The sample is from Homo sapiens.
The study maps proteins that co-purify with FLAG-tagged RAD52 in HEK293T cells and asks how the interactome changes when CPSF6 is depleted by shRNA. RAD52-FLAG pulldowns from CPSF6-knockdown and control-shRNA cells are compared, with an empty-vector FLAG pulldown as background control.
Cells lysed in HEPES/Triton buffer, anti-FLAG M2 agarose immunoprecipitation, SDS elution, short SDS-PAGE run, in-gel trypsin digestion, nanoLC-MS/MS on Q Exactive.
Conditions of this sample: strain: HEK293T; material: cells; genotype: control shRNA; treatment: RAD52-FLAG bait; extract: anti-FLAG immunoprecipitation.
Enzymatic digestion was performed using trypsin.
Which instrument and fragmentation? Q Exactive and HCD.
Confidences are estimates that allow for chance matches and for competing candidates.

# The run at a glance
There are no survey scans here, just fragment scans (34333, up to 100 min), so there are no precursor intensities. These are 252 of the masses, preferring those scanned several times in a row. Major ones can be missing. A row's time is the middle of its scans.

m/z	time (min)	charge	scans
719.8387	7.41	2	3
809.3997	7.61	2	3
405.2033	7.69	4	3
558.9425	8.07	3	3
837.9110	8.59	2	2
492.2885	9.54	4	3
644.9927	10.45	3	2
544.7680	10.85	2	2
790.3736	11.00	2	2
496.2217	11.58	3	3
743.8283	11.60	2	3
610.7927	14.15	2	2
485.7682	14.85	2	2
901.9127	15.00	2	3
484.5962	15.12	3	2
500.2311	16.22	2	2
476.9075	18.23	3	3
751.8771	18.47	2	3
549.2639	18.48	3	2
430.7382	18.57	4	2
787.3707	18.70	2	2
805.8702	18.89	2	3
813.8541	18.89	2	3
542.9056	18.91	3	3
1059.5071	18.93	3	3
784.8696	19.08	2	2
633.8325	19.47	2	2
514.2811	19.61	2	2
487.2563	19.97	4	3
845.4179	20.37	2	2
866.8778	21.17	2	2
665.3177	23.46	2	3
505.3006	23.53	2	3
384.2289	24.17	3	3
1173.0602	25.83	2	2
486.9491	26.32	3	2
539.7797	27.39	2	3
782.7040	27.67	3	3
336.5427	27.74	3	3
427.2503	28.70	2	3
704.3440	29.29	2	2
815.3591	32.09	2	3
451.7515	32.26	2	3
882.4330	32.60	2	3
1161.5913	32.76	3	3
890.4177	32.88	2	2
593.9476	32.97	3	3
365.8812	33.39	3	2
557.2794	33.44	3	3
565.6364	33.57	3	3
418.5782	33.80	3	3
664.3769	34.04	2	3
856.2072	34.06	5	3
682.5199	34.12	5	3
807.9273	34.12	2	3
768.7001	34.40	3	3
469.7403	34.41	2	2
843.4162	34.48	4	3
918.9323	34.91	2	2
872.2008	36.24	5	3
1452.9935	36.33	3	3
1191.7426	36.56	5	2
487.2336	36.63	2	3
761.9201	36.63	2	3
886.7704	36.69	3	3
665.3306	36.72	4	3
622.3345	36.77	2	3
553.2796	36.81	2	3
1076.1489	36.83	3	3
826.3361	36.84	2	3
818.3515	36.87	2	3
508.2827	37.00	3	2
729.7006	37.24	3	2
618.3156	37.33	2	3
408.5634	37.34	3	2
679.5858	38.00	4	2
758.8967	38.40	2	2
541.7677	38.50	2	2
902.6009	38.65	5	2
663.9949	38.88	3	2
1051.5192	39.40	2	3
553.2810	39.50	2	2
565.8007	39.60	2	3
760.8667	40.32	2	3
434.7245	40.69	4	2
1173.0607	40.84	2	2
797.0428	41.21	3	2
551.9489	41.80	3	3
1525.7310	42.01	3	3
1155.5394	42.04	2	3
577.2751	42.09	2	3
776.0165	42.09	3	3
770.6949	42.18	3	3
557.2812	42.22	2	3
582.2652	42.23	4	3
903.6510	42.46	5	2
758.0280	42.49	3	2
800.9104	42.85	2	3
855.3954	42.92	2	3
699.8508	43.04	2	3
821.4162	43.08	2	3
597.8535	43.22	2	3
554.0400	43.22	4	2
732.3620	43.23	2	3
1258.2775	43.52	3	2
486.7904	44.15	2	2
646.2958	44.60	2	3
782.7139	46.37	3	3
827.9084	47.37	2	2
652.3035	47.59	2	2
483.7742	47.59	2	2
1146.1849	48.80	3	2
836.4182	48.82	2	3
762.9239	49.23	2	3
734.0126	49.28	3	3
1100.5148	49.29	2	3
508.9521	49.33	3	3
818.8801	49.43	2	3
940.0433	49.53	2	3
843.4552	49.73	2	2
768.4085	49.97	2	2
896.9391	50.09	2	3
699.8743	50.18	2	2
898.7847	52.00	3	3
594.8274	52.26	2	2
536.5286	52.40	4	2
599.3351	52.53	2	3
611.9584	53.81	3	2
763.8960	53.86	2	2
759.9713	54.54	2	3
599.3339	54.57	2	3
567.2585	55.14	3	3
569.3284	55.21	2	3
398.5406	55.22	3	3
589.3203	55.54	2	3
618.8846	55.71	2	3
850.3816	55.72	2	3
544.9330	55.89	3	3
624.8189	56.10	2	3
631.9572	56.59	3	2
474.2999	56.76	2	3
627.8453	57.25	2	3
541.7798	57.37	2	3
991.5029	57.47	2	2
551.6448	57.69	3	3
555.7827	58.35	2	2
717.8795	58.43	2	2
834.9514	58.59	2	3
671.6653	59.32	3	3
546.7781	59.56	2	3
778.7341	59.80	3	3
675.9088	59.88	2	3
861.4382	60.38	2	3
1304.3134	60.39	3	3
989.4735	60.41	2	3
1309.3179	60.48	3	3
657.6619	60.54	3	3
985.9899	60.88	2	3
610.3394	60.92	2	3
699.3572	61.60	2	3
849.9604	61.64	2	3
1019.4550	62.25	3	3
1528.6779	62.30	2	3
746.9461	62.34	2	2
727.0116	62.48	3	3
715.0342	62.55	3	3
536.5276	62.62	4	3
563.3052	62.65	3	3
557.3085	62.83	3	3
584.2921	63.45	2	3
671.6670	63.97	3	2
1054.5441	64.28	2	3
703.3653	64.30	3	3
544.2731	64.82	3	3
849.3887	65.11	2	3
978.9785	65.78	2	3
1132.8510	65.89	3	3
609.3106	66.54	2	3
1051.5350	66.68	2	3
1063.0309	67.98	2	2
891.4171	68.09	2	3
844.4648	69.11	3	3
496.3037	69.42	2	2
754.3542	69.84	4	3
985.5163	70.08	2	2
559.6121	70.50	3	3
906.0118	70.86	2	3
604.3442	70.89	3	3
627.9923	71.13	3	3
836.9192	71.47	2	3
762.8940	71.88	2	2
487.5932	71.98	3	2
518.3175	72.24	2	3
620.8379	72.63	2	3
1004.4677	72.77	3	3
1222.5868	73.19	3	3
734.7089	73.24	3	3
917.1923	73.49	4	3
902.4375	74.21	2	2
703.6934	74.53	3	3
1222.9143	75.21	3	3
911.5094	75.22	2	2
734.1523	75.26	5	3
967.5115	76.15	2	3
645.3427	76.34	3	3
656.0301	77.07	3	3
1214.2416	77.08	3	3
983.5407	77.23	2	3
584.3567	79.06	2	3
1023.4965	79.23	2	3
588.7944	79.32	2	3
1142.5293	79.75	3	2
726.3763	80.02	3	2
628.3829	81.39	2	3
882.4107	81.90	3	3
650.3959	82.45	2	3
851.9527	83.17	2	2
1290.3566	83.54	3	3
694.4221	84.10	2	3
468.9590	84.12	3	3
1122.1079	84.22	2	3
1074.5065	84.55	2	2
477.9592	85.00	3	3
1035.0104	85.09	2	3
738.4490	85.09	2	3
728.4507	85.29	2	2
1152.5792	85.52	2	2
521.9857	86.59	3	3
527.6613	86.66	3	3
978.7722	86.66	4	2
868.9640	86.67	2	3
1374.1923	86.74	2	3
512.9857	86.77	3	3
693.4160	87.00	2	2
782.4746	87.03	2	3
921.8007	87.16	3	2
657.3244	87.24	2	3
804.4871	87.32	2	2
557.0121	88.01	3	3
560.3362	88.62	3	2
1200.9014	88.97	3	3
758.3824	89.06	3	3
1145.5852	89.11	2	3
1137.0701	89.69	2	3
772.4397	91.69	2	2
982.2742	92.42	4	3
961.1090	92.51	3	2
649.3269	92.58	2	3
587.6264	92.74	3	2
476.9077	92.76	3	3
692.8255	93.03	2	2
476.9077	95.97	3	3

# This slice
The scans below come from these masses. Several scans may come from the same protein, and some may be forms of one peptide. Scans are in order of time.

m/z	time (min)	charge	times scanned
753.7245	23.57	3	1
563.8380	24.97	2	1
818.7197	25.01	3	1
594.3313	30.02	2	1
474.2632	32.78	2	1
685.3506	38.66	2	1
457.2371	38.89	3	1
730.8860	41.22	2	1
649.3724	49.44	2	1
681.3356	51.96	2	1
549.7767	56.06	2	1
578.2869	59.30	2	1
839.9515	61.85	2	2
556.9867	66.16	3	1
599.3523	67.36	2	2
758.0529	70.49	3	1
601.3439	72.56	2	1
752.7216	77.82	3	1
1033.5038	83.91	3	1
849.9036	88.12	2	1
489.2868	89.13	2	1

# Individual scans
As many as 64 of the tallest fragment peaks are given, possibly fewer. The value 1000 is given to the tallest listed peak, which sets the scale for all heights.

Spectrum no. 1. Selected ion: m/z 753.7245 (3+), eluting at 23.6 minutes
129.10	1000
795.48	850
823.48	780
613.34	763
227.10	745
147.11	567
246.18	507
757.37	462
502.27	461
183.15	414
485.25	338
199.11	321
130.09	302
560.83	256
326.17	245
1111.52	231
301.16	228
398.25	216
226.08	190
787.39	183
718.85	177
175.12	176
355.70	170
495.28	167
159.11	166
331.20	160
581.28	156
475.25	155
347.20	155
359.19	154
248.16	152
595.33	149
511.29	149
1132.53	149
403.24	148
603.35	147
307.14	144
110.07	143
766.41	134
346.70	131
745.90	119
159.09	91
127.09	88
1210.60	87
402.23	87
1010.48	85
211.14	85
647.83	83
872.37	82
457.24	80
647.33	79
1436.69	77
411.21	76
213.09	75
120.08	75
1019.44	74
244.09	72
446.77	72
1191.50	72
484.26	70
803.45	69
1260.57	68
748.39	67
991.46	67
Ions assigned: 147.11 -> y1+ +K | 246.18 -> y2+ +V | 475.25 -> y4+ +ND | 603.35 -> y5+ +K | 766.41 -> y6+ +Y | 1010.48 -> y8+ +DE | 1111.52 -> y9+ +T | 1210.60 -> y10+ +V | 1436.69 -> y12+ +PE | 718.85 -> y12++ | 301.16 -> b2+ +[Carbamidomethyl]-RS | 485.25 -> b4+ +PS | 613.34 -> b5+ +K | 355.70 -> b6++ +P | 823.48 -> b7+ +L | 129.10 -> y1-H2O+ | 130.09 -> y1-NH3+ | 457.24 -> y4-H2O+ | 748.39 -> y6-H2O+ | 595.33 -> b5-H2O+ | 346.70 -> b6-H2O++ | 403.24 -> b7-H2O++ | 795.48 -> a7+ | 326.17 -> PEV internal
Proposed sequence: [Carbamidomethyl]-RSPSKPLPEVTDEYKNDVK (prob. 0.75)
Protein: Lupus La protein (SSB, P05455), if the peptide is right

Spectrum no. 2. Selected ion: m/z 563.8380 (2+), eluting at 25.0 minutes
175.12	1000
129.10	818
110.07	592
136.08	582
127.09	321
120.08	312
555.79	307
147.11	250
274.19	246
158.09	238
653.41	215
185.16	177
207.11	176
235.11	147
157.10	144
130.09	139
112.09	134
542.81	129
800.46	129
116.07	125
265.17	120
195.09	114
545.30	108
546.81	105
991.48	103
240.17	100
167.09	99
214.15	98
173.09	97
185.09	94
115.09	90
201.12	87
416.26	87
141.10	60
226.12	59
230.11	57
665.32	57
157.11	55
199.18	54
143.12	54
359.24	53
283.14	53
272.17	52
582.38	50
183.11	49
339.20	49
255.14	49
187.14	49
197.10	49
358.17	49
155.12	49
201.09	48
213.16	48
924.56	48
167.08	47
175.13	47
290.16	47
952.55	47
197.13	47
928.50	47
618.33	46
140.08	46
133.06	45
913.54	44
Ions assigned: 175.12 -> y1+ +R | 545.30 -> y5+ | 800.46 -> y8+ +AAI | 913.54 -> y9+ +L | 582.38 -> b5+ | 653.41 -> b6+ +A | 952.55 -> b9+ +VAE | 157.11 -> y1-H2O+ | 158.09 -> y1-NH3+ | 358.17 -> y3-NH3+ | 924.56 -> a9+ | 112.09 -> imm(R-NH3)
Proposed sequence: [Carbamidomethyl]-RLAAIAVAER (prob. 0.80)
Protein: 3'-5' RNA helicase YTHDC2 (YTHDC2, Q9H6S0), if the peptide is right

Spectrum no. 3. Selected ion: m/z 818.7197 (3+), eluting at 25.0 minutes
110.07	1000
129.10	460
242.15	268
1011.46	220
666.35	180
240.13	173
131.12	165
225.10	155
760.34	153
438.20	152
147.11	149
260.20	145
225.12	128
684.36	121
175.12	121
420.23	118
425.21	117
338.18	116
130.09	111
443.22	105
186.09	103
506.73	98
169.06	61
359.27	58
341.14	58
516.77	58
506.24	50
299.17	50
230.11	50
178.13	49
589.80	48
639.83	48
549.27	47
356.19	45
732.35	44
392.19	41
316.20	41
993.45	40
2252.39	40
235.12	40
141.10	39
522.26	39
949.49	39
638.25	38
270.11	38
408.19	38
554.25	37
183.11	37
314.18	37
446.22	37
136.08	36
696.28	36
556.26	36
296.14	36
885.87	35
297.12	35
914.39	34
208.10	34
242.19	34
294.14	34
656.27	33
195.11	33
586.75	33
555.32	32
Ions assigned: 356.19 -> y3+ +HSL | 443.22 -> y4+ +S | 914.39 -> y9+ | 1011.46 -> y10+ +P | 506.24 -> y10++ | 242.15 -> b2+ +LQ | 299.17 -> b3+ +G | 555.32 -> b5+ +QK | 684.36 -> b6+ +E | 338.18 -> y3-H2O+ | 425.21 -> y4-H2O+ | 556.26 -> y5-H2O+ | 993.45 -> y10-H2O+ | 225.12 -> b2-NH3+ | 666.35 -> b6-H2O+ | 186.09 -> QG internal | 195.11 -> PP internal | 225.10 -> SH internal | 235.12 -> HP internal | 270.11 -> PGD internal | 314.18 -> GQK internal | 341.14 -> PGAD internal | 438.20 -> PPGAD internal | 110.07 -> imm(H)
Proposed sequence: LQGQKEPGDQGPAHPPGADMSHSL (prob. 0.90)
Protein: Small ribosomal subunit protein uS2m (MRPS2, Q9Y399)

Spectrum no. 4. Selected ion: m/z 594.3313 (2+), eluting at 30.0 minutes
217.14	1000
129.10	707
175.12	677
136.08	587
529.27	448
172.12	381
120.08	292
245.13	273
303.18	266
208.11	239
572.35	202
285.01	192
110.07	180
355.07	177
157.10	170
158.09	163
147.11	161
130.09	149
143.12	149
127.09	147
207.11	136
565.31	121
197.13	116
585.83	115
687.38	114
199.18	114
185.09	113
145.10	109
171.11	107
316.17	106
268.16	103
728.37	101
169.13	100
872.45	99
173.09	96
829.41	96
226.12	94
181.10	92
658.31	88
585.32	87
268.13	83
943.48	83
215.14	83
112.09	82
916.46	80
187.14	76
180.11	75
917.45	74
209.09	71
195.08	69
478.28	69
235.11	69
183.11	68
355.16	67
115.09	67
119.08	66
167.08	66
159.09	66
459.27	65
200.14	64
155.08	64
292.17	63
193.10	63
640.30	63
Ions assigned: 175.12 -> y1+ +R | 459.27 -> y4+ +GNL | 572.35 -> y5+ +L | 687.38 -> y6+ +D | 226.12 -> b2+ +QP | 158.09 -> y1-NH3+ | 208.11 -> b2-H2O+ | 209.09 -> b2-NH3+ | 585.32 -> parent-H2O++ | 112.09 -> imm(R-NH3) | 120.08 -> imm(F) | 585.83 -> parent-H2O++ isotope
Proposed sequence: QPFKDLGNLR (prob. 0.99)
Protein: Eukaryotic translation initiation factor 3 subunit B (EIF3B, P55884)
Apparently also in the isolation window: ATPSTYSGVFR (2+), giving 173.09 -> b2+ | 478.28 -> y4+ | 565.31 -> y5+ | 728.37 -> y6+ | 829.41 -> y7+

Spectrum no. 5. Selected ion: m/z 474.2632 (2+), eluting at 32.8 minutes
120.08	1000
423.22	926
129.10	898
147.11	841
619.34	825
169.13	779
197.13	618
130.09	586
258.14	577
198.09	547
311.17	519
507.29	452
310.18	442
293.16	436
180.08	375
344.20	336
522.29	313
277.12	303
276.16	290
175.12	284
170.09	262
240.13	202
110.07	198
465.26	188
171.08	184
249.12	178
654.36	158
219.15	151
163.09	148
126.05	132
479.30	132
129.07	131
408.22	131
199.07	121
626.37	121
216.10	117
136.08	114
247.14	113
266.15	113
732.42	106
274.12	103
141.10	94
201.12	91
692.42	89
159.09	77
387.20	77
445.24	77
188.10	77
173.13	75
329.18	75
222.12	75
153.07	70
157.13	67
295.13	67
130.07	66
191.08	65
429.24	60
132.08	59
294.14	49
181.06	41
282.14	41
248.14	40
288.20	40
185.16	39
Ions assigned: 147.11 -> y1+ +K | 276.16 -> y2+ +E | 423.22 -> y3+ +F | 522.29 -> y4+ +V | 619.34 -> y5+ +P | 310.18 -> y5++ | 732.42 -> y6+ +L | 216.10 -> b2+ +QS | 329.18 -> b3+ +L | 129.10 -> y1-H2O+ | 130.09 -> y1-NH3+ | 258.14 -> y2-H2O+ | 198.09 -> b2-H2O+ | 199.07 -> b2-NH3+ | 311.17 -> b3-H2O+ | 408.22 -> b4-H2O+ | 507.29 -> b5-H2O+ | 654.36 -> b6-H2O+ | 188.10 -> a2+ | 465.26 -> parent-H2O++ | 169.13 -> PV-CO internal | 173.13 -> SL-CO internal | 197.13 -> PV internal | 201.12 -> SL internal | 219.15 -> VF-CO internal | 247.14 -> VF internal | 249.12 -> FE-CO internal | 277.12 -> FE internal | 344.20 -> PVF internal | 120.08 -> imm(F)
Proposed sequence: QSLPVFEK (prob. 0.99)
Protein: 3'-5' RNA helicase YTHDC2 (YTHDC2, Q9H6S0)

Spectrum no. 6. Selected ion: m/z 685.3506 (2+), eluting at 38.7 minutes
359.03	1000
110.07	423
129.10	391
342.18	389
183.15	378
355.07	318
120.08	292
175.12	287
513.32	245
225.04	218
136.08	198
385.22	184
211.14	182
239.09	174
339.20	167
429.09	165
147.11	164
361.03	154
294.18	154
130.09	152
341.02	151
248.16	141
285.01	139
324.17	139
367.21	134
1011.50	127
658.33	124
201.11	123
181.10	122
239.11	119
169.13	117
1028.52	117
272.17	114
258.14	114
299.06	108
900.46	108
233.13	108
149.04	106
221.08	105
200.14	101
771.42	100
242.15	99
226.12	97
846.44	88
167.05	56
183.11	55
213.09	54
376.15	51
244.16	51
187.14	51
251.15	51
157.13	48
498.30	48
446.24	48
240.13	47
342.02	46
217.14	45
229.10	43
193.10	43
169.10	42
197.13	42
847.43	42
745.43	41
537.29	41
Ions assigned: 147.11 -> y1+ +K | 248.16 -> y2+ +T | 385.22 -> y3+ +H | 498.30 -> y4+ +L | 658.33 -> y5+ +C[Carbamidomethyl] | 771.42 -> y6+ +L | 900.46 -> y7+ +E | 1028.52 -> y8+ +Q | 229.10 -> b2+ +MP | 342.18 -> b3+ +L | 129.10 -> y1-H2O+ | 130.09 -> y1-NH3+ | 367.21 -> y3-H2O+ | 1011.50 -> y8-NH3+ | 324.17 -> b3-H2O+ | 201.11 -> a2+ | 339.20 -> PLQ internal | 110.07 -> imm(H)
Proposed sequence: MPLQELC[Carbamidomethyl]LHTK (prob. 0.99)
Protein: 3'-5' RNA helicase YTHDC2 (YTHDC2, Q9H6S0)

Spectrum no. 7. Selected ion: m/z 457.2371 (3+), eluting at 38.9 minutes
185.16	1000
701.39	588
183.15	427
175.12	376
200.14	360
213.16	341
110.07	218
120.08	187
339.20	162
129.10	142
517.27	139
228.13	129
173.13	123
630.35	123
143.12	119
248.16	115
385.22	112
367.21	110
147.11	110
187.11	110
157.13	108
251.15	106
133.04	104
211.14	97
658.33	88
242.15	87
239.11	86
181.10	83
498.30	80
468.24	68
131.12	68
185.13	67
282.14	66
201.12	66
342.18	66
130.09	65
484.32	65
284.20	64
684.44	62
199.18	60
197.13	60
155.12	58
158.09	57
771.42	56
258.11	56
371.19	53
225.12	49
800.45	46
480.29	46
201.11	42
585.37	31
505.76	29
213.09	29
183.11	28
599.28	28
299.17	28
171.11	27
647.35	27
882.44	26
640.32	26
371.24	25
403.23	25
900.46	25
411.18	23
Same neutral mass as scan 6, at another charge and at about the same time. Recurring here: that scan's b3+, y1+, y2+, y3+, y4+, y5+, y6+ and y7+.
Ions assigned: 147.11 -> y1+ +K | 248.16 -> y2+ +T | 385.22 -> y3+ +H | 498.30 -> y4+ +L | 658.33 -> y5+ +C[Carbamidomethyl] | 771.42 -> y6+ +L | 900.46 -> y7+ +E | 342.18 -> b3+ +MPL | 599.28 -> b5+ +QE | 129.10 -> y1-H2O+ | 130.09 -> y1-NH3+ | 367.21 -> y3-H2O+ | 480.29 -> y4-H2O+ | 640.32 -> y5-H2O+ | 882.44 -> y7-H2O+ | 505.76 -> y8-H2O++ | 201.11 -> a2+ | 110.07 -> imm(H) | 133.04 -> imm(C(cam))
Proposed sequence: MPLQELC[Carbamidomethyl]LHTK (prob. 0.99)
Protein: 3'-5' RNA helicase YTHDC2 (YTHDC2, Q9H6S0)

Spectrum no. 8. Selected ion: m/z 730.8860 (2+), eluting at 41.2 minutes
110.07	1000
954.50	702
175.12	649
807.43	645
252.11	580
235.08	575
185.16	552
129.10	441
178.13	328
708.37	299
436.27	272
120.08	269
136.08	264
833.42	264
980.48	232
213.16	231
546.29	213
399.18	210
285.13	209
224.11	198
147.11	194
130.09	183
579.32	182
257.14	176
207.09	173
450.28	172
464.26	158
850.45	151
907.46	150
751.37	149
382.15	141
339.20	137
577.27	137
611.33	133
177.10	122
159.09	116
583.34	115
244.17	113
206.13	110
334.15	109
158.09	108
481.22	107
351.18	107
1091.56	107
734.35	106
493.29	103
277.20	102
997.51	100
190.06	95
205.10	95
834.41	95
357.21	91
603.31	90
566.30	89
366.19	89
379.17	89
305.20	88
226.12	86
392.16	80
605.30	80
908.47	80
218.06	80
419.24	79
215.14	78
Ions assigned: 175.12 -> y1+ +R | 450.28 -> y3+ +FK | 579.32 -> y4+ +E | 708.37 -> y5+ +E | 807.43 -> y6+ +V | 954.50 -> y7+ +F | 1091.56 -> y8+ +H | 546.29 -> y8++ | 603.31 -> y9++ +N | 158.09 -> y1-NH3+ | 129.10 -> a1+ | 351.18 -> VNH internal | 399.18 -> NHF internal | 110.07 -> imm(H) | 120.08 -> imm(F)
Proposed sequence: [Carbamyl]-LVNHFVEEFKR (prob. 0.90)
Protein: Heat shock 70 kDa protein 1A (HSPA1A, P0DMV8)

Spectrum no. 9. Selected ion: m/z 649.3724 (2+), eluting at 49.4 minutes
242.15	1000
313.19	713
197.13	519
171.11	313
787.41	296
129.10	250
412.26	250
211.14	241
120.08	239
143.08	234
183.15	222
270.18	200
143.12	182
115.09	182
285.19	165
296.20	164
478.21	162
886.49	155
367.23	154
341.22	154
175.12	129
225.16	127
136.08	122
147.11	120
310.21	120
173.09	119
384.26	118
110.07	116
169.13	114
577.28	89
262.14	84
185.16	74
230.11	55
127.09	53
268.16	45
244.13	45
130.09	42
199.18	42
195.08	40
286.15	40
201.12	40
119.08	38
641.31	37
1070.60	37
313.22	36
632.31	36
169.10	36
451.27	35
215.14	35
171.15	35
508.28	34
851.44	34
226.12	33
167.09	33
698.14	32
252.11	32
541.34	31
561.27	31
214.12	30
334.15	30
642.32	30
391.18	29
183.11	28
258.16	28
Ions assigned: 147.11 -> y1+ +K | 262.14 -> y2+ +D | 391.18 -> y3+ +E | 478.21 -> y4+ +S | 577.28 -> y5+ +V | 787.41 -> y7+ +PL | 886.49 -> y8+ +V | 143.08 -> b2+ +AA | 242.15 -> b3+ +V | 313.19 -> b4+ +A | 412.26 -> b5+ +V | 129.10 -> y1-H2O+ | 130.09 -> y1-NH3+ | 244.13 -> y2-H2O+ | 115.09 -> a2+ | 285.19 -> a4+ | 384.26 -> a5+ | 143.12 -> AV-CO internal | 169.13 -> VP-CO internal | 171.11 -> AV internal | 183.15 -> PL-CO internal | 197.13 -> VP internal | 211.14 -> PL internal | 270.18 -> VAV internal | 296.20 -> VVP internal | 310.21 -> VPL internal | 341.22 -> AVAV internal | 367.23 -> AVVP internal
Proposed sequence: AAVAVVPLVSEDK (prob. 0.99)
Protein: Zinc finger CCCH domain-containing protein 11A (ZC3H11A, O75152)

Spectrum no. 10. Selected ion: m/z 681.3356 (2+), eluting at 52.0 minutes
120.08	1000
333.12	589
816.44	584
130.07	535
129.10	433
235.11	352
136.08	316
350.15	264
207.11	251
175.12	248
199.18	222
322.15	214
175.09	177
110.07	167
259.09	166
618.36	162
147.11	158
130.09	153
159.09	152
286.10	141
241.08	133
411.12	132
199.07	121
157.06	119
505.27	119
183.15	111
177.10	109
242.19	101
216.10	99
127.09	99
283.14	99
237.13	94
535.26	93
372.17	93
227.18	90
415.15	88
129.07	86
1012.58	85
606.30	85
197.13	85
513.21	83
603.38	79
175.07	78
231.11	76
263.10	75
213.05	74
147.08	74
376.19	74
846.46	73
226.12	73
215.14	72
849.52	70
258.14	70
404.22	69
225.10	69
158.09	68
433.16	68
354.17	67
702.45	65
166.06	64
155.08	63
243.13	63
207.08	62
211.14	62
Ions assigned: 175.12 -> y1+ +R | 535.26 -> y4+ +SSW | 606.30 -> y5+ +A | 816.44 -> y7+ +PL | 175.07 -> b2+ +SS | 433.16 -> b4+ +EE | 158.09 -> y1-NH3+ | 157.06 -> b2-H2O+ | 286.10 -> b3-H2O+ | 415.15 -> b4-H2O+ | 147.08 -> a2+ | 159.09 -> imm(W)
Proposed sequence: SSEELPLASSWR (prob. 0.99)
Protein: 3'-5' RNA helicase YTHDC2 (YTHDC2, Q9H6S0)

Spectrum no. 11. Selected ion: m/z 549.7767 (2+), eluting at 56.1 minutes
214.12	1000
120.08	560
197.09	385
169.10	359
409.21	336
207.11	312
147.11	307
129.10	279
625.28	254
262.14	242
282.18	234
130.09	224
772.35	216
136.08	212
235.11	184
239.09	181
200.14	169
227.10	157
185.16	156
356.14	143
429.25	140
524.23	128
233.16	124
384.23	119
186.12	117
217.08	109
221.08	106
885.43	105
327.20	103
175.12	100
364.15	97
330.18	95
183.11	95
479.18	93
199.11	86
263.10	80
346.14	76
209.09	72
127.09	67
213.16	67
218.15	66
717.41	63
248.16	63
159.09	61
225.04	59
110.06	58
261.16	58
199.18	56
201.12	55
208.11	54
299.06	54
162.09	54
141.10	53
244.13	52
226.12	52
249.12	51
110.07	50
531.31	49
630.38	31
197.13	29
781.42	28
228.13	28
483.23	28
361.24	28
Ions assigned: 147.11 -> y1+ +K | 262.14 -> y2+ +D | 409.21 -> y3+ +F | 524.23 -> y4+ +D | 625.28 -> y5+ +T | 772.35 -> y6+ +F | 885.43 -> y7+ +L | 214.12 -> b2+ +VN | 327.20 -> b3+ +L | 129.10 -> y1-H2O+ | 130.09 -> y1-NH3+ | 244.13 -> y2-H2O+ | 197.09 -> b2-NH3+ | 186.12 -> a2+ | 200.14 -> NL-CO internal | 217.08 -> TD internal | 228.13 -> NL internal | 233.16 -> LF-CO internal | 235.11 -> DF-CO internal | 249.12 -> FT internal | 261.16 -> LF internal | 263.10 -> DF internal | 346.14 -> FTD-H2O internal | 364.15 -> FTD internal | 479.18 -> TDFD internal | 120.08 -> imm(F)
Proposed sequence: VNLFTDFDK (prob. 0.99)
Protein: Eukaryotic translation initiation factor 3 subunit B (EIF3B, P55884)

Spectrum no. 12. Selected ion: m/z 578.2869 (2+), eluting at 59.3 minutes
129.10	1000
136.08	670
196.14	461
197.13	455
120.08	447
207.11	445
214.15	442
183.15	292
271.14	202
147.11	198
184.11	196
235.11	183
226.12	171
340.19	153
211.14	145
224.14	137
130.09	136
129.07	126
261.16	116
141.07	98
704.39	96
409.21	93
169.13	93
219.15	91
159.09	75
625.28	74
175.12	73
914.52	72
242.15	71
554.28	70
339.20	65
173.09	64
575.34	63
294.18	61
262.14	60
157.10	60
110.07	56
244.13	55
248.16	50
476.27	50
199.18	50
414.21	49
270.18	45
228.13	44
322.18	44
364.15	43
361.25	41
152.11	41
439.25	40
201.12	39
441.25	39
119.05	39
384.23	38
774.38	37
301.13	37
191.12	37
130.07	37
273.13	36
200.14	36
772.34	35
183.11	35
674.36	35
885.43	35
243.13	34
Against scan 11, this peptide measures about 57.02 Da heavier. Recurring here: that scan's y1+, y2+, y3+, y5+, y6+ and y7+. Moved by the same mass: scan 11's b2+ to 271.14, b3+ to 384.23.
Ions assigned: 147.11 -> y1+ +K | 262.14 -> y2+ +D | 409.21 -> y3+ +F | 625.28 -> y5+ +TD | 772.34 -> y6+ +F | 885.43 -> y7+ +L | 157.10 -> b1+ +[Carbamidomethyl]-V | 271.14 -> b2+ +N | 384.23 -> b3+ +L | 130.09 -> y1-NH3+ | 244.13 -> y2-H2O+ | 129.10 -> a1+ | 364.15 -> FTD internal | 120.08 -> imm(F)
Proposed sequence: [Carbamidomethyl]-VNLFTDFDK (prob. 0.75)
Protein: Eukaryotic translation initiation factor 3 subunit B (EIF3B, P55884), if the peptide is right

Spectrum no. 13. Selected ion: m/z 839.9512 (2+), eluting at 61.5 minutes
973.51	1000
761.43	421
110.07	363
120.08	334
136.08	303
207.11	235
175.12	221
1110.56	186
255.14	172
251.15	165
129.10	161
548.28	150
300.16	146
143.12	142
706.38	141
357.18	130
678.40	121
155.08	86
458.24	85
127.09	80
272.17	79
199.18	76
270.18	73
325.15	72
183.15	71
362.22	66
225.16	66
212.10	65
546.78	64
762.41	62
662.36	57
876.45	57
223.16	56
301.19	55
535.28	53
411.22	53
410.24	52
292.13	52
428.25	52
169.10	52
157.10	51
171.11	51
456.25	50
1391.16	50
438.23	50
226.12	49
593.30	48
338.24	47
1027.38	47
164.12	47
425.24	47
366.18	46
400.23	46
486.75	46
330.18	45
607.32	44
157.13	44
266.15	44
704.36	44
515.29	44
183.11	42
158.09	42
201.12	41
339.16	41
Ions assigned: 175.12 -> y1+ +R | 272.17 -> y2+ +P | 515.29 -> y5+ +ATA | 662.36 -> y6+ +F | 761.43 -> y7+ +V | 876.45 -> y8+ +D | 973.51 -> y9+ +P | 1110.56 -> y10+ +H | 157.10 -> b2+ +VG | 270.18 -> b3+ +L | 456.25 -> b5+ +AD | 706.38 -> b7+ +LH | 704.36 -> b14++ | 158.09 -> y1-NH3+ | 255.14 -> y2-NH3+ | 546.78 -> y10-H2O++ | 438.23 -> b5-H2O+ | 129.10 -> a2+ | 428.25 -> a5+ | 143.12 -> GL-CO internal | 169.10 -> AP internal | 171.11 -> GL internal | 223.16 -> LH-CO internal | 251.15 -> LH internal | 300.16 -> LAD internal | 357.18 -> GLAD internal | 366.18 -> DLH internal | 110.07 -> imm(H) | 120.08 -> imm(F)
Proposed sequence: VGLADLHPDVFATAPR (prob. 0.99)
Protein: Large ribosomal subunit protein uL4m (MRPL4, Q9BYD3)

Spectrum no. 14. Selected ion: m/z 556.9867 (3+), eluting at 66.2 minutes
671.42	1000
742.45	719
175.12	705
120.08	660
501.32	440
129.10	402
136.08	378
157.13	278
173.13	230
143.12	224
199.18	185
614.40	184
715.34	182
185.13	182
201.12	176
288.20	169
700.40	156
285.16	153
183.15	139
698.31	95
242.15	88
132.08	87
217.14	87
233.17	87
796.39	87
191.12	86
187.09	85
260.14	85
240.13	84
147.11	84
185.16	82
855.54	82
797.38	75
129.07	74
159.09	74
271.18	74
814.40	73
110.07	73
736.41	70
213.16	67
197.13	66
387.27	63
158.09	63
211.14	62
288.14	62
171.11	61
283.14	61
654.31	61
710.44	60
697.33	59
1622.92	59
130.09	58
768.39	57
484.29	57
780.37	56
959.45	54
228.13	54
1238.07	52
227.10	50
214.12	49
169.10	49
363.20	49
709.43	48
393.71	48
Ions assigned: 175.12 -> y1+ +R | 288.20 -> y2+ +L | 387.27 -> y3+ +V | 501.32 -> y4+ +N | 614.40 -> y5+ +L | 671.42 -> y6+ +G | 742.45 -> y7+ +A | 855.54 -> y8+ +I | 715.34 -> b7+ | 814.40 -> b8+ +V | 158.09 -> y1-NH3+ | 271.18 -> y2-NH3+ | 484.29 -> y4-NH3+ | 283.14 -> b3-H2O+ | 697.33 -> b7-H2O+ | 698.31 -> b7-NH3+ | 796.39 -> b8-H2O+ | 797.38 -> b8-NH3+ | 129.07 -> AG internal | 143.12 -> GL-CO internal | 157.13 -> IA-CO internal | 171.11 -> GL internal | 185.13 -> IA internal | 185.16 -> VI-CO internal | 213.16 -> VI internal | 214.12 -> NV internal | 228.13 -> LN internal | 242.15 -> IAG internal | 285.16 -> GLN internal
Proposed sequence: QATK[Carbamyl]DAGVIAGLNVLR (prob. 0.75) or [Carbamyl]-QATKDAGVIAGLNVLR (prob. 0.15)
Localization is not certain.
Protein: Heat shock 70 kDa protein 1A (HSPA1A, P0DMV8) (or a close relative)

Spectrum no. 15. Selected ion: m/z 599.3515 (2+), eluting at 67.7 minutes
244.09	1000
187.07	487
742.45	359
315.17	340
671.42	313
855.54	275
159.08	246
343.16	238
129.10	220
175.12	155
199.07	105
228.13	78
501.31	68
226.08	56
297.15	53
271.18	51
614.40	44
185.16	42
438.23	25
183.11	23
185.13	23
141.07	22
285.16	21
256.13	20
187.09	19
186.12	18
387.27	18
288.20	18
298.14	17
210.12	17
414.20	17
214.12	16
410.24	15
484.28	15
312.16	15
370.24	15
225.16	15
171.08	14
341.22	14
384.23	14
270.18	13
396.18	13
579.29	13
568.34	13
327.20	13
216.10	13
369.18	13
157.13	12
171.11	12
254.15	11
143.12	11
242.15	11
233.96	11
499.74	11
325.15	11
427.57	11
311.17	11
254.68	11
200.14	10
Ions assigned: 175.12 -> y1+ +R | 288.20 -> y2+ +L | 387.27 -> y3+ +V | 501.31 -> y4+ +N | 614.40 -> y5+ +L | 671.42 -> y6+ +G | 742.45 -> y7+ +A | 855.54 -> y8+ +I | 187.07 -> b2+ +DA | 244.09 -> b3+ +G | 343.16 -> b4+ +V | 271.18 -> y2-NH3+ | 370.24 -> y3-NH3+ | 226.08 -> b3-H2O+ | 325.15 -> b4-H2O+ | 438.23 -> b5-H2O+ | 159.08 -> a2+ | 216.10 -> a3+ | 315.17 -> a4+ | 143.12 -> GL-CO internal | 157.13 -> IA-CO internal | 171.11 -> GL internal | 185.13 -> IA internal | 186.12 -> NV-CO internal | 200.14 -> LN-CO internal | 214.12 -> NV internal | 228.13 -> LN internal | 242.15 -> IAG internal | 270.18 -> GVI internal | 285.16 -> GLN internal | 327.20 -> LNV internal | 341.22 -> AGVI internal | 384.23 -> GLNV internal
Proposed sequence: DAGVIAGLNVLR (prob. 0.99)
Protein: Heat shock 70 kDa protein 1A (HSPA1A, P0DMV8) (or a close relative)

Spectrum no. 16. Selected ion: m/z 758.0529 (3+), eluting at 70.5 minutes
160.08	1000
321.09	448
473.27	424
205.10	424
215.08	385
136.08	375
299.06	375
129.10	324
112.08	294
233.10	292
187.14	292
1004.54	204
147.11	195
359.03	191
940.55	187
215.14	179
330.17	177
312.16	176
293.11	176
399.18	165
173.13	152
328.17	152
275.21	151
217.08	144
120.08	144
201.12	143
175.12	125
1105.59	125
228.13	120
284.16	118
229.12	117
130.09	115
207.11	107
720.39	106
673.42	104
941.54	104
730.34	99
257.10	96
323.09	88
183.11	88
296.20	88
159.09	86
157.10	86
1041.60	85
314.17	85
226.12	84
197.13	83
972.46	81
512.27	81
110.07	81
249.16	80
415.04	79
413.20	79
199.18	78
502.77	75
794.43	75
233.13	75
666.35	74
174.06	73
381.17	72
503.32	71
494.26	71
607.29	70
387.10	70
Ions assigned: 147.11 -> y1+ +K | 275.21 -> y2+ +K | 503.32 -> y4+ +LD | 673.42 -> y6+ +GL | 1004.54 -> y9+ +PSM[Oxidation] | 502.77 -> y9++ | 1105.59 -> y10+ +T | 233.10 -> b2+ +MT | 129.10 -> y1-H2O+ | 130.09 -> y1-NH3+ | 494.26 -> y9-NH3++ | 1041.60 -> y10-CH4SO+ | 215.08 -> b2-H2O+ | 328.17 -> b3-H2O+ | 205.10 -> a2+ | 312.16 -> TLD-H2O internal | 330.17 -> TLD internal | 136.08 -> imm(Y)
Proposed sequence: MTLDTLSIYETPSM[Oxidation]GLLDKK (prob. 0.90)
Protein: Eukaryotic translation initiation factor 3 subunit B (EIF3B, P55884)

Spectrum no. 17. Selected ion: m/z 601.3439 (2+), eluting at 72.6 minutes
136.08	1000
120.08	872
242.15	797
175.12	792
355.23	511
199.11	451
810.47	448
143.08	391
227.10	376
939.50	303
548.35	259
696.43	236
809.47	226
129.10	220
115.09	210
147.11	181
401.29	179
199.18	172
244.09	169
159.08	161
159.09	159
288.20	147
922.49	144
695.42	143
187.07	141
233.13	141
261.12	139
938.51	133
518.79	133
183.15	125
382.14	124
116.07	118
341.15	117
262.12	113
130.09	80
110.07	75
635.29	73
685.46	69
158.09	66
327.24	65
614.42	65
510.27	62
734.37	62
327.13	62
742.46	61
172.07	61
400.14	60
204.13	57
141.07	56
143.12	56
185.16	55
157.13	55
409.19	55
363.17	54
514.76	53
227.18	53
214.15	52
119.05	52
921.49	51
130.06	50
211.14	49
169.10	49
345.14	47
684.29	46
Ions assigned: 147.11 -> y1+ +K | 204.13 -> y2+ +G | 635.29 -> y7+ | 734.37 -> y8+ +V | 143.08 -> b1+ +[Carbamyl]-V | 242.15 -> b2+ +V | 355.23 -> b3+ +L | 129.10 -> y1-H2O+ | 130.09 -> y1-NH3+ | 115.09 -> a1+ | 214.15 -> a2+ | 327.24 -> a3+
Proposed sequence: [Carbamyl]-VVLIVGETGSGK (prob. 0.90)
Protein: 3'-5' RNA helicase YTHDC2 (YTHDC2, Q9H6S0)

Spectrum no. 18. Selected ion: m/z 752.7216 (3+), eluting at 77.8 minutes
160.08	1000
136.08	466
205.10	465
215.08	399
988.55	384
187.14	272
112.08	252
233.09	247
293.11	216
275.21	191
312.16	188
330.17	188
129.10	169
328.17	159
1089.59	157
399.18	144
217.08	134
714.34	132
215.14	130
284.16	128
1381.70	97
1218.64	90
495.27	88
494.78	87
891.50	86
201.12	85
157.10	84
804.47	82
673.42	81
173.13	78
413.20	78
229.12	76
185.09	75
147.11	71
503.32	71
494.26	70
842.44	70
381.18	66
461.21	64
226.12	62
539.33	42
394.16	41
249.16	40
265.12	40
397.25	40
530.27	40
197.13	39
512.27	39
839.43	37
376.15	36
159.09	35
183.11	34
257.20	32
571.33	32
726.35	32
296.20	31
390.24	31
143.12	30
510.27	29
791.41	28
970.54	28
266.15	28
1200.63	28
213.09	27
Compared with scan 16, the neutral mass is about 15.99 Da lighter. Recurring here: that scan's b2+, y1+, y2+, y4+ and y6+. Shifted by that mass, divided by the ion's charge: scan 16's y9+ to 988.55, y9++ to 494.78, y10+ to 1089.59.
Ions assigned: 147.11 -> y1+ +K | 275.21 -> y2+ +K | 390.24 -> y3+ +D | 503.32 -> y4+ +L | 673.42 -> y6+ +GL | 804.47 -> y7+ +M | 891.50 -> y8+ +S | 988.55 -> y9+ +P | 494.78 -> y9++ | 1089.59 -> y10+ +T | 1218.64 -> y11+ +E | 1381.70 -> y12+ +Y | 791.41 -> y14++ +SI | 233.09 -> b2+ +MT | 461.21 -> b4+ +LD | 129.10 -> y1-H2O+ | 257.20 -> y2-H2O+ | 970.54 -> y9-H2O+ | 1200.63 -> y11-H2O+ | 215.08 -> b2-H2O+ | 328.17 -> b3-H2O+ | 205.10 -> a2+ | 157.10 -> PS-CO internal | 173.13 -> LS-CO internal | 183.11 -> LS-H2O internal | 185.09 -> PS internal | 187.14 -> TL-CO internal | 197.13 -> TL-H2O internal | 201.12 -> LS internal | 215.14 -> TL internal | 217.08 -> DT internal | 229.12 -> LD internal | 265.12 -> YE-CO internal | 293.11 -> YE internal | 312.16 -> TLD-H2O internal | 330.17 -> TLD internal | 376.15 -> YET-H2O internal | 394.16 -> YET internal | 136.08 -> imm(Y)
Proposed sequence: MTLDTLSIYETPSMGLLDKK (prob. 0.99)
Protein: Eukaryotic translation initiation factor 3 subunit B (EIF3B, P55884)

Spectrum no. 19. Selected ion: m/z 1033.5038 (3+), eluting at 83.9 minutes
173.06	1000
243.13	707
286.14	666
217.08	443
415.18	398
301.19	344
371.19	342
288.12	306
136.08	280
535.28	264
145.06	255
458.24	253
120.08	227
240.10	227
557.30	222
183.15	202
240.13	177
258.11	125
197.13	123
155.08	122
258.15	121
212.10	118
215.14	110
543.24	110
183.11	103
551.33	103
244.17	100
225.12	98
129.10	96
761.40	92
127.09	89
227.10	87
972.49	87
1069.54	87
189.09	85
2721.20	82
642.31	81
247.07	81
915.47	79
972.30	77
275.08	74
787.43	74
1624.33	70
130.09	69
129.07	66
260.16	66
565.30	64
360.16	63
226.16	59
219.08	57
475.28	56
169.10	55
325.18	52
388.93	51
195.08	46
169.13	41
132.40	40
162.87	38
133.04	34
Ions assigned: 244.17 -> y2+ +PK | 301.19 -> y3+ +G | 557.30 -> y6+ +GAQ | 761.40 -> y8+ +GF | 915.47 -> y10+ +PG | 458.24 -> y10++ | 972.49 -> y11+ +G | 1069.54 -> y12+ +P | 535.28 -> y12++ | 173.06 -> b1+ +[Carbamyl]-E | 286.14 -> b2+ +L | 415.18 -> b3+ +E | 543.24 -> b4+ +Q | 642.31 -> b5+ +V | 129.10 -> y1-H2O+ | 130.09 -> y1-NH3+ | 226.16 -> y2-H2O+ | 145.06 -> a1+ | 258.15 -> a2+ | 127.09 -> GP-CO internal | 129.07 -> GA internal | 155.08 -> GP internal | 212.10 -> NP internal | 215.14 -> LE-CO internal | 225.12 -> LE-H2O internal | 240.10 -> EQ-H2O internal | 243.13 -> LE internal | 258.11 -> EQ internal | 275.08 -> C[Carbamidomethyl]N internal | 371.19 -> LEQ internal | 120.08 -> imm(F) | 133.04 -> imm(C(cam)) | 136.08 -> imm(Y)
Proposed sequence: [Carbamyl]-ELEQVC[Carbamidomethyl]NPIISGLYQGAGGPGPGGFGAQGPK (prob. 0.40)
Protein: Heat shock 70 kDa protein 1A (HSPA1A, P0DMV8), if the peptide is right

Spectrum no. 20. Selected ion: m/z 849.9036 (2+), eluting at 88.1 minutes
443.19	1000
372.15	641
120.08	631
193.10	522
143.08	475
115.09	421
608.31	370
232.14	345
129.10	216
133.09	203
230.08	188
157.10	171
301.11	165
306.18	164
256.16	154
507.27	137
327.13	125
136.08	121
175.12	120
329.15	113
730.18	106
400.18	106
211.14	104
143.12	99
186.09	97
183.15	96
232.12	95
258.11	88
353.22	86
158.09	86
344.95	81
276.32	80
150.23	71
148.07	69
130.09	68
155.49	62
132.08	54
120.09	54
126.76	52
Ions assigned: 175.12 -> y1+ +R | 232.14 -> y2+ +G | 507.27 -> y4+ +FQ | 608.31 -> y5+ +T | 143.08 -> b1+ +[Carbamyl]-V | 258.11 -> b2+ +D | 372.15 -> b3+ +N | 443.19 -> b4+ +A | 158.09 -> y1-NH3+ | 115.09 -> a1+ | 186.09 -> NA internal | 230.08 -> DN internal | 301.11 -> DNA internal | 120.08 -> imm(F) | 136.08 -> imm(Y)
Proposed sequence: [Carbamyl]-VDNAYWLWTFQGR (prob. 0.90)
Protein: Eukaryotic translation initiation factor 3 subunit B (EIF3B, P55884)

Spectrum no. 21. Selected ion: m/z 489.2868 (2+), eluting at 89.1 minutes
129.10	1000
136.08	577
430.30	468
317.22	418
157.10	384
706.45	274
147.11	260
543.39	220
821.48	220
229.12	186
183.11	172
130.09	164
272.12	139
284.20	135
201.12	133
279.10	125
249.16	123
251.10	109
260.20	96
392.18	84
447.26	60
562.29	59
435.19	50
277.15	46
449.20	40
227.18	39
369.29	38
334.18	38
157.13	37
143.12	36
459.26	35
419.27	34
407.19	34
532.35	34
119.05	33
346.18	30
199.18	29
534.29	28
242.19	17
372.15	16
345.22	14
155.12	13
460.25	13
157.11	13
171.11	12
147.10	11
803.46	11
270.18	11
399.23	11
Ions assigned: 147.11 -> y1+ +K | 260.20 -> y2+ +L | 317.22 -> y3+ +G | 430.30 -> y4+ +L | 543.39 -> y5+ +I | 706.45 -> y6+ +Y | 821.48 -> y7+ +D | 157.10 -> b1+ +[Carbamyl]-L | 272.12 -> b2+ +D | 435.19 -> b3+ +Y | 130.09 -> y1-NH3+ | 242.19 -> y2-H2O+ | 345.22 -> y6-NH3++ | 803.46 -> y7-H2O+ | 129.10 -> a1+ | 407.19 -> a3+ | 143.12 -> LG-CO internal | 171.11 -> LG internal | 199.18 -> IL-CO internal | 227.18 -> IL internal | 249.16 -> YI-CO internal | 251.10 -> DY-CO internal | 277.15 -> YI internal | 279.10 -> DY internal | 284.20 -> ILG internal | 392.18 -> DYI internal | 447.26 -> YILG internal | 136.08 -> imm(Y)
Proposed sequence: [Carbamyl]-LDYILGLK (prob. 0.90)
Protein: Small ribosomal subunit protein uS4 (RPS9, P46781)

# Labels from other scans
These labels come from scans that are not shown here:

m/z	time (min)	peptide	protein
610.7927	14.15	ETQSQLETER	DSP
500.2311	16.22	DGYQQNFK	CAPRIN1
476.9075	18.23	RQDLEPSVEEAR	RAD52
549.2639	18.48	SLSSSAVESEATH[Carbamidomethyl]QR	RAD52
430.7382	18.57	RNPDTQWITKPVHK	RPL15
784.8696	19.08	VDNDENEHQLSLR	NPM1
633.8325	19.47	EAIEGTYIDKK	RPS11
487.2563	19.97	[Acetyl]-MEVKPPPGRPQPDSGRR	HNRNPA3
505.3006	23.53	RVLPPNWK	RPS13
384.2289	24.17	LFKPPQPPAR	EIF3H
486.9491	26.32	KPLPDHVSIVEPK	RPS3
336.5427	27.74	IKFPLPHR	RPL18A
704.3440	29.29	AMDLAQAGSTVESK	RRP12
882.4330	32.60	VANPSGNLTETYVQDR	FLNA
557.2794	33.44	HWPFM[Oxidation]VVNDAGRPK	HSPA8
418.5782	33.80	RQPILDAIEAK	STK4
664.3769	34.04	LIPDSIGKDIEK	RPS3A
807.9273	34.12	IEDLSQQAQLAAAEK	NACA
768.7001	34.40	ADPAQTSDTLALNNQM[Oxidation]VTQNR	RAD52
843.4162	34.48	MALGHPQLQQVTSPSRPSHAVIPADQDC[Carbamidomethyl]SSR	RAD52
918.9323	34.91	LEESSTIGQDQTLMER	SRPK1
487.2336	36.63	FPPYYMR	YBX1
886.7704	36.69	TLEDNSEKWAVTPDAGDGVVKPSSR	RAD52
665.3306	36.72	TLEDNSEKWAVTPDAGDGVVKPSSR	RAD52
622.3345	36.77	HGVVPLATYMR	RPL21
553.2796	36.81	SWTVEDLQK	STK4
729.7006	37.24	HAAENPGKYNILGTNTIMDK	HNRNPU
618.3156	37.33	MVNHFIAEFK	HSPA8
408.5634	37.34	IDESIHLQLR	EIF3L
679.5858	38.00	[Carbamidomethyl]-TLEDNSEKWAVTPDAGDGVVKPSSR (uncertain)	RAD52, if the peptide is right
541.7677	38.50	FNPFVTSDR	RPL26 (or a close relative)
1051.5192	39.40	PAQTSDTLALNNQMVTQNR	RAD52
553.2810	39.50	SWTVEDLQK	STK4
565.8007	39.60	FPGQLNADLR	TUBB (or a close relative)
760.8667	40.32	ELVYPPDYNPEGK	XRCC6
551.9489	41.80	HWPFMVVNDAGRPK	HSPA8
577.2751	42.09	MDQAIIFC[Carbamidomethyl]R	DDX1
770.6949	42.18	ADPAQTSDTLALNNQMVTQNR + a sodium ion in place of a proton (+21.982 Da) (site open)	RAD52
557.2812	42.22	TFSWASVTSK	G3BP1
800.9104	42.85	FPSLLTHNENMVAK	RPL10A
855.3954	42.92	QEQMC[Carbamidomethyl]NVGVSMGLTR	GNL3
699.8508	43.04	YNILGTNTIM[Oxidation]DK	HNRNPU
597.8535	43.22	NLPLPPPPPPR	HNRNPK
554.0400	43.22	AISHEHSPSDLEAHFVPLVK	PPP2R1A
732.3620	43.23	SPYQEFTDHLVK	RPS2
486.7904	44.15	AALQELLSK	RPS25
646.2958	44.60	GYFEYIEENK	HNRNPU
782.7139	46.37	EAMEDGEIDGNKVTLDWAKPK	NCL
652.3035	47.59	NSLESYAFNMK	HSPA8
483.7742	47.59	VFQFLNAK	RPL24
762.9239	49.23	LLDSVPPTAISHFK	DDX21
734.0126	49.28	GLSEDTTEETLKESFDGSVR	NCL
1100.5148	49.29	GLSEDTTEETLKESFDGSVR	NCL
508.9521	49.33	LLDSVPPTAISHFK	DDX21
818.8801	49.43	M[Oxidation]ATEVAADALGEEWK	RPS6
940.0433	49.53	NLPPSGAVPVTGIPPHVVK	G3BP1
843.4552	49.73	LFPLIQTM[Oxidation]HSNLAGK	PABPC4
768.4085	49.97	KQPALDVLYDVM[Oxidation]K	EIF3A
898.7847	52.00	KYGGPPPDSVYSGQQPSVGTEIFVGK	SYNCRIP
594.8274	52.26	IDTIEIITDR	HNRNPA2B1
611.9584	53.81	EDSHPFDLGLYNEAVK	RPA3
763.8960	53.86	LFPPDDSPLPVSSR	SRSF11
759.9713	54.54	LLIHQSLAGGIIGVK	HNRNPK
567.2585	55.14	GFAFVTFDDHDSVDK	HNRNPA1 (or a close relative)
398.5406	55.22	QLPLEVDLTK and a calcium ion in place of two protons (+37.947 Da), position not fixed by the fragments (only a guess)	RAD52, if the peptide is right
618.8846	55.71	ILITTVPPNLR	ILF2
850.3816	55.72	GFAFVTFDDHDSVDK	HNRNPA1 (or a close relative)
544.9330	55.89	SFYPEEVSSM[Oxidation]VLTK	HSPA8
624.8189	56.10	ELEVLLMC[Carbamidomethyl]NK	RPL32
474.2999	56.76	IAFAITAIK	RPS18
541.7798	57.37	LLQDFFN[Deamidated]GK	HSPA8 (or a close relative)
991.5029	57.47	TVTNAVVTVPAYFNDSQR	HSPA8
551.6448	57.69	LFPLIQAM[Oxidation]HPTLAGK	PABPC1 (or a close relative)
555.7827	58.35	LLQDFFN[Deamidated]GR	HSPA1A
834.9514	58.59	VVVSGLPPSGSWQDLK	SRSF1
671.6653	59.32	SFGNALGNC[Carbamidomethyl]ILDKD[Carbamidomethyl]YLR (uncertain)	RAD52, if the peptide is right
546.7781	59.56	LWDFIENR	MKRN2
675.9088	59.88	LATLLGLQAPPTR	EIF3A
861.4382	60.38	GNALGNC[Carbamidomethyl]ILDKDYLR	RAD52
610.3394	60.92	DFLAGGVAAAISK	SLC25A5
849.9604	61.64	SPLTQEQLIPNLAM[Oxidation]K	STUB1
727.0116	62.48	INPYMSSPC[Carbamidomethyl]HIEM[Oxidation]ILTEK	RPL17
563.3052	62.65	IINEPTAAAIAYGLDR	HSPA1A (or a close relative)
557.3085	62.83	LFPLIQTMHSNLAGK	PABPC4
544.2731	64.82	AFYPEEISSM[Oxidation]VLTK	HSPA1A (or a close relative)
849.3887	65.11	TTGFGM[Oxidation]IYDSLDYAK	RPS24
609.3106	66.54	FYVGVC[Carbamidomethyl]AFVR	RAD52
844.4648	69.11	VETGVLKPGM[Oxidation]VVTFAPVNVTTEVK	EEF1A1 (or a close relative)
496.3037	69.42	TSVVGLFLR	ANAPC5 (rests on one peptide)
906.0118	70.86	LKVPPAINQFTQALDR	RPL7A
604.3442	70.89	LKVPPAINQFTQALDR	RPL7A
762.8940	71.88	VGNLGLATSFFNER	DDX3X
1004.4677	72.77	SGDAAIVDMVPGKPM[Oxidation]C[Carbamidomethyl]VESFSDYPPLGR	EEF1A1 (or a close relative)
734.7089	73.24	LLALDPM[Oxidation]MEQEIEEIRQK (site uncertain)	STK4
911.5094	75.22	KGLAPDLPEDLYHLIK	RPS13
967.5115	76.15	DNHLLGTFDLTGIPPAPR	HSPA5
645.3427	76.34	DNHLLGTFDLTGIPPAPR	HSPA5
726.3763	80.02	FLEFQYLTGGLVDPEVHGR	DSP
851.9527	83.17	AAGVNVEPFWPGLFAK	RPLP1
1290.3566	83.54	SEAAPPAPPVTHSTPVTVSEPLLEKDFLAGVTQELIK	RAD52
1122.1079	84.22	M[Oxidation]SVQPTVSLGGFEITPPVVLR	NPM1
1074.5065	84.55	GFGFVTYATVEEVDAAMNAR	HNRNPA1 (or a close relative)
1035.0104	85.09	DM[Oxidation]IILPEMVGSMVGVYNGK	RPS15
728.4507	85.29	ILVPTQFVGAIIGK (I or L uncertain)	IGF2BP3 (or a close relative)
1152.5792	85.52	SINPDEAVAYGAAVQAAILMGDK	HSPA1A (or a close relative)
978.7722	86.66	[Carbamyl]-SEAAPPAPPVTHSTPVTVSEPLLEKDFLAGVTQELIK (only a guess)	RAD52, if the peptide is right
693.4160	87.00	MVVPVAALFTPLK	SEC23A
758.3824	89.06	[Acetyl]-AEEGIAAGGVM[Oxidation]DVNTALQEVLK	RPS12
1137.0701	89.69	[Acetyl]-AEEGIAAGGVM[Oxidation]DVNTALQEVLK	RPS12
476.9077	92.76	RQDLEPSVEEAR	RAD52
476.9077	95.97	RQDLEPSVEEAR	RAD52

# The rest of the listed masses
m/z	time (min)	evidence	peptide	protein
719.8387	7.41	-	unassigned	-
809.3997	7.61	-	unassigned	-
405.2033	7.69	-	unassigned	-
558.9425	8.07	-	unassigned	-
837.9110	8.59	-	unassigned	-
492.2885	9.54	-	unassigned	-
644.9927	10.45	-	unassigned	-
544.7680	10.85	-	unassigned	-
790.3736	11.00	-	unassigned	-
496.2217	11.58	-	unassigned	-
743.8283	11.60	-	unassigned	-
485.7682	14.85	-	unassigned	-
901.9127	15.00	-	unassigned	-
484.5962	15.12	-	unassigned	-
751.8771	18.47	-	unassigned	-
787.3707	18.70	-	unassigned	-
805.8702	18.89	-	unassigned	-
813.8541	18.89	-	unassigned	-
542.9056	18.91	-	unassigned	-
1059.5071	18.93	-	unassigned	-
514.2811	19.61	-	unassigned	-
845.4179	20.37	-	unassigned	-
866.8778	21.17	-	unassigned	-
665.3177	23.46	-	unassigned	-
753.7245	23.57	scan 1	[Carbamidomethyl]-RSPSKPLPEVTDEYKNDVK (uncertain)	SSB, if the peptide is right
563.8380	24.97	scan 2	[Carbamidomethyl]-RLAAIAVAER (uncertain)	YTHDC2, if the peptide is right
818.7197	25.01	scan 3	LQGQKEPGDQGPAHPPGADMSHSL	MRPS2
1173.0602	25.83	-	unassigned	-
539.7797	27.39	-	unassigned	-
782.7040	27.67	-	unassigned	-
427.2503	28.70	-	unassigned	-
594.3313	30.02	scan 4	QPFKDLGNLR	EIF3B
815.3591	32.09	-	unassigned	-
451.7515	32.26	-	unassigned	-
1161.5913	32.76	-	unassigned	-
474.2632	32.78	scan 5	QSLPVFEK	YTHDC2
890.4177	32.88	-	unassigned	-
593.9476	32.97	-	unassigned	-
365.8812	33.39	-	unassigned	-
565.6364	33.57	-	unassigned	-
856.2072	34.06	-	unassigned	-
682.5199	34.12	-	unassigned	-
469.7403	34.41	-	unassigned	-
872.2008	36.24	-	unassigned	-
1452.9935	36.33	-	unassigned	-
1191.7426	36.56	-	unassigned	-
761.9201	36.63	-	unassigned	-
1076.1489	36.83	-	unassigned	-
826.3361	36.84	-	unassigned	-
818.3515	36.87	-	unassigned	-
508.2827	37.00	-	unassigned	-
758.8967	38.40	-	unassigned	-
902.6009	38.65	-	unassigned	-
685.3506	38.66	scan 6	MPLQELC[Carbamidomethyl]LHTK	YTHDC2
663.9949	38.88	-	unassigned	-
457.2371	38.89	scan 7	MPLQELC[Carbamidomethyl]LHTK	YTHDC2
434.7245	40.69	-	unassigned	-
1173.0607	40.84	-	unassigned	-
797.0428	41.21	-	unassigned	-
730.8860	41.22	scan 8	[Carbamyl]-LVNHFVEEFKR	HSPA1A
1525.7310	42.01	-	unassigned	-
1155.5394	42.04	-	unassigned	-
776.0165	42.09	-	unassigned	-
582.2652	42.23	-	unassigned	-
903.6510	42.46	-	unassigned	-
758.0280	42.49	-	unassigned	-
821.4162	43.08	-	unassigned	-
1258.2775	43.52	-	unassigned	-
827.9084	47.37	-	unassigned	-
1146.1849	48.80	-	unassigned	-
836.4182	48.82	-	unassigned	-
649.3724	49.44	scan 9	AAVAVVPLVSEDK	ZC3H11A
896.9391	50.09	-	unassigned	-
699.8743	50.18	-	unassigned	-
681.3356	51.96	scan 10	SSEELPLASSWR	YTHDC2
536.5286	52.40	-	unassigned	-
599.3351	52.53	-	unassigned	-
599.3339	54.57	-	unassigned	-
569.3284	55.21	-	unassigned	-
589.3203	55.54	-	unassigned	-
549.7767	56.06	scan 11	VNLFTDFDK	EIF3B
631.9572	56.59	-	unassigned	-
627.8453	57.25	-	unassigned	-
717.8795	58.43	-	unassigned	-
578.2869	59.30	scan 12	[Carbamidomethyl]-VNLFTDFDK (uncertain)	EIF3B, if the peptide is right
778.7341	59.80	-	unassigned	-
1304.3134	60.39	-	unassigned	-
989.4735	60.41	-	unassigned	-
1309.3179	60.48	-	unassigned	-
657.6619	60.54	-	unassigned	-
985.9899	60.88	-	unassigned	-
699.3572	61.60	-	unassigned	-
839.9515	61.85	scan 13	VGLADLHPDVFATAPR	MRPL4
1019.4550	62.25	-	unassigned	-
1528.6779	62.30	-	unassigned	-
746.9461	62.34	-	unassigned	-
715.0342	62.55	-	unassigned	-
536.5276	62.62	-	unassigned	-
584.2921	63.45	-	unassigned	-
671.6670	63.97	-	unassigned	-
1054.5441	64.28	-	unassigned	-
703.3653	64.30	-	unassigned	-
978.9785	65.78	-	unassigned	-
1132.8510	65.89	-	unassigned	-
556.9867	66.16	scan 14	QATK[Carbamyl]DAGVIAGLNVLR (site uncertain)	HSPA1A (or a close relative)
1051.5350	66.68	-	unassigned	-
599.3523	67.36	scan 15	DAGVIAGLNVLR	HSPA1A (or a close relative)
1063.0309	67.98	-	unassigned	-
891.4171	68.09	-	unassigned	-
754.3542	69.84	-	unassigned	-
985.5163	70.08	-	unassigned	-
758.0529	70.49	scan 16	MTLDTLSIYETPSM[Oxidation]GLLDKK	EIF3B
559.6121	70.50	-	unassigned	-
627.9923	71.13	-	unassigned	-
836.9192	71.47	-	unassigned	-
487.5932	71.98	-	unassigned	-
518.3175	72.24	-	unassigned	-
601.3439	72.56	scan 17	[Carbamyl]-VVLIVGETGSGK	YTHDC2
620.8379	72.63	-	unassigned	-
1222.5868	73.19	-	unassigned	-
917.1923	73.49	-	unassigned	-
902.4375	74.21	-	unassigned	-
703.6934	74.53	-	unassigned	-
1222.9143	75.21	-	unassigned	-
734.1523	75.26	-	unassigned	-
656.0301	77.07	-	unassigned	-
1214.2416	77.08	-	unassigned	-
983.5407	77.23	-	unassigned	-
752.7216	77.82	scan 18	MTLDTLSIYETPSMGLLDKK	EIF3B
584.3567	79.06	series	likely an ethoxylated polymer, in a series 44.026 Da apart in neutral mass	-
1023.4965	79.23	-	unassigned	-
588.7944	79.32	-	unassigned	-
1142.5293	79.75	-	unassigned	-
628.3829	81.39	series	likely an ethoxylated polymer, in a series 44.026 Da apart in neutral mass	-
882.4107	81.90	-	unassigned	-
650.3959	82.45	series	likely an ethoxylated polymer, in a series 44.026 Da apart in neutral mass	-
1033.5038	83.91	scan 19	[Carbamyl]-ELEQVC[Carbamidomethyl]NPIISGLYQGAGGPGPGGFGAQGPK (only a guess)	HSPA1A, if the peptide is right
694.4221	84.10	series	likely an ethoxylated polymer, in a series 44.026 Da apart in neutral mass	-
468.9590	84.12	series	likely an ethoxylated polymer, in a series 44.026 Da apart in neutral mass	-
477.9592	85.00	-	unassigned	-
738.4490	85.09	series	likely an ethoxylated polymer, in a series 44.026 Da apart in neutral mass	-
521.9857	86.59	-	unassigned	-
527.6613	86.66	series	likely an ethoxylated polymer, in a series 44.026 Da apart in neutral mass	-
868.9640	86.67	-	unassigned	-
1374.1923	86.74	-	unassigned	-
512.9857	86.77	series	likely an ethoxylated polymer, in a series 44.026 Da apart in neutral mass	-
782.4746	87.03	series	likely an ethoxylated polymer, in a series 44.026 Da apart in neutral mass	-
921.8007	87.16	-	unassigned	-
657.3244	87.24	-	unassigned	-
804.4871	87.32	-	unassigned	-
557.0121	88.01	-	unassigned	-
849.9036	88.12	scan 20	[Carbamyl]-VDNAYWLWTFQGR	EIF3B
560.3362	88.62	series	likely an ethoxylated polymer, in a series 44.026 Da apart in neutral mass	-
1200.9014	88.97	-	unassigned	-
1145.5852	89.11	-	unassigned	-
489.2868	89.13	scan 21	[Carbamyl]-LDYILGLK	RPS9
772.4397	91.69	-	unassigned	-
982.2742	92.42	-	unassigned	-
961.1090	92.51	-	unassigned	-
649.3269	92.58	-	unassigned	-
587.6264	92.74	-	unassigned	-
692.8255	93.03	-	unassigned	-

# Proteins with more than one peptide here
- Scans 4, 11, 16, 18 and 20: 4 peptides of Eukaryotic translation initiation factor 3 subunit B (EIF3B, P55884). These scans cover residues 263-271, 285-294, 441-460 and 677-689 of its 814 residues. Scan 12 may belong here too.
- Scans 5, 6, 7, 10 and 17: 4 peptides of 3'-5' RNA helicase YTHDC2 (YTHDC2, Q9H6S0). These scans cover residues 191-198, 211-222, 771-781 and 1183-1194 of its 1430 residues. Scan 2 may belong here too.
- Scans 8, 14 and 15: 3 peptides of Heat shock 70 kDa protein 1A (HSPA1A, P0DMV8). These scans cover residues 156-171 and 237-247 of its 641 residues. 2 of the peptides could also come from a close relative. Scan 19 may belong here too.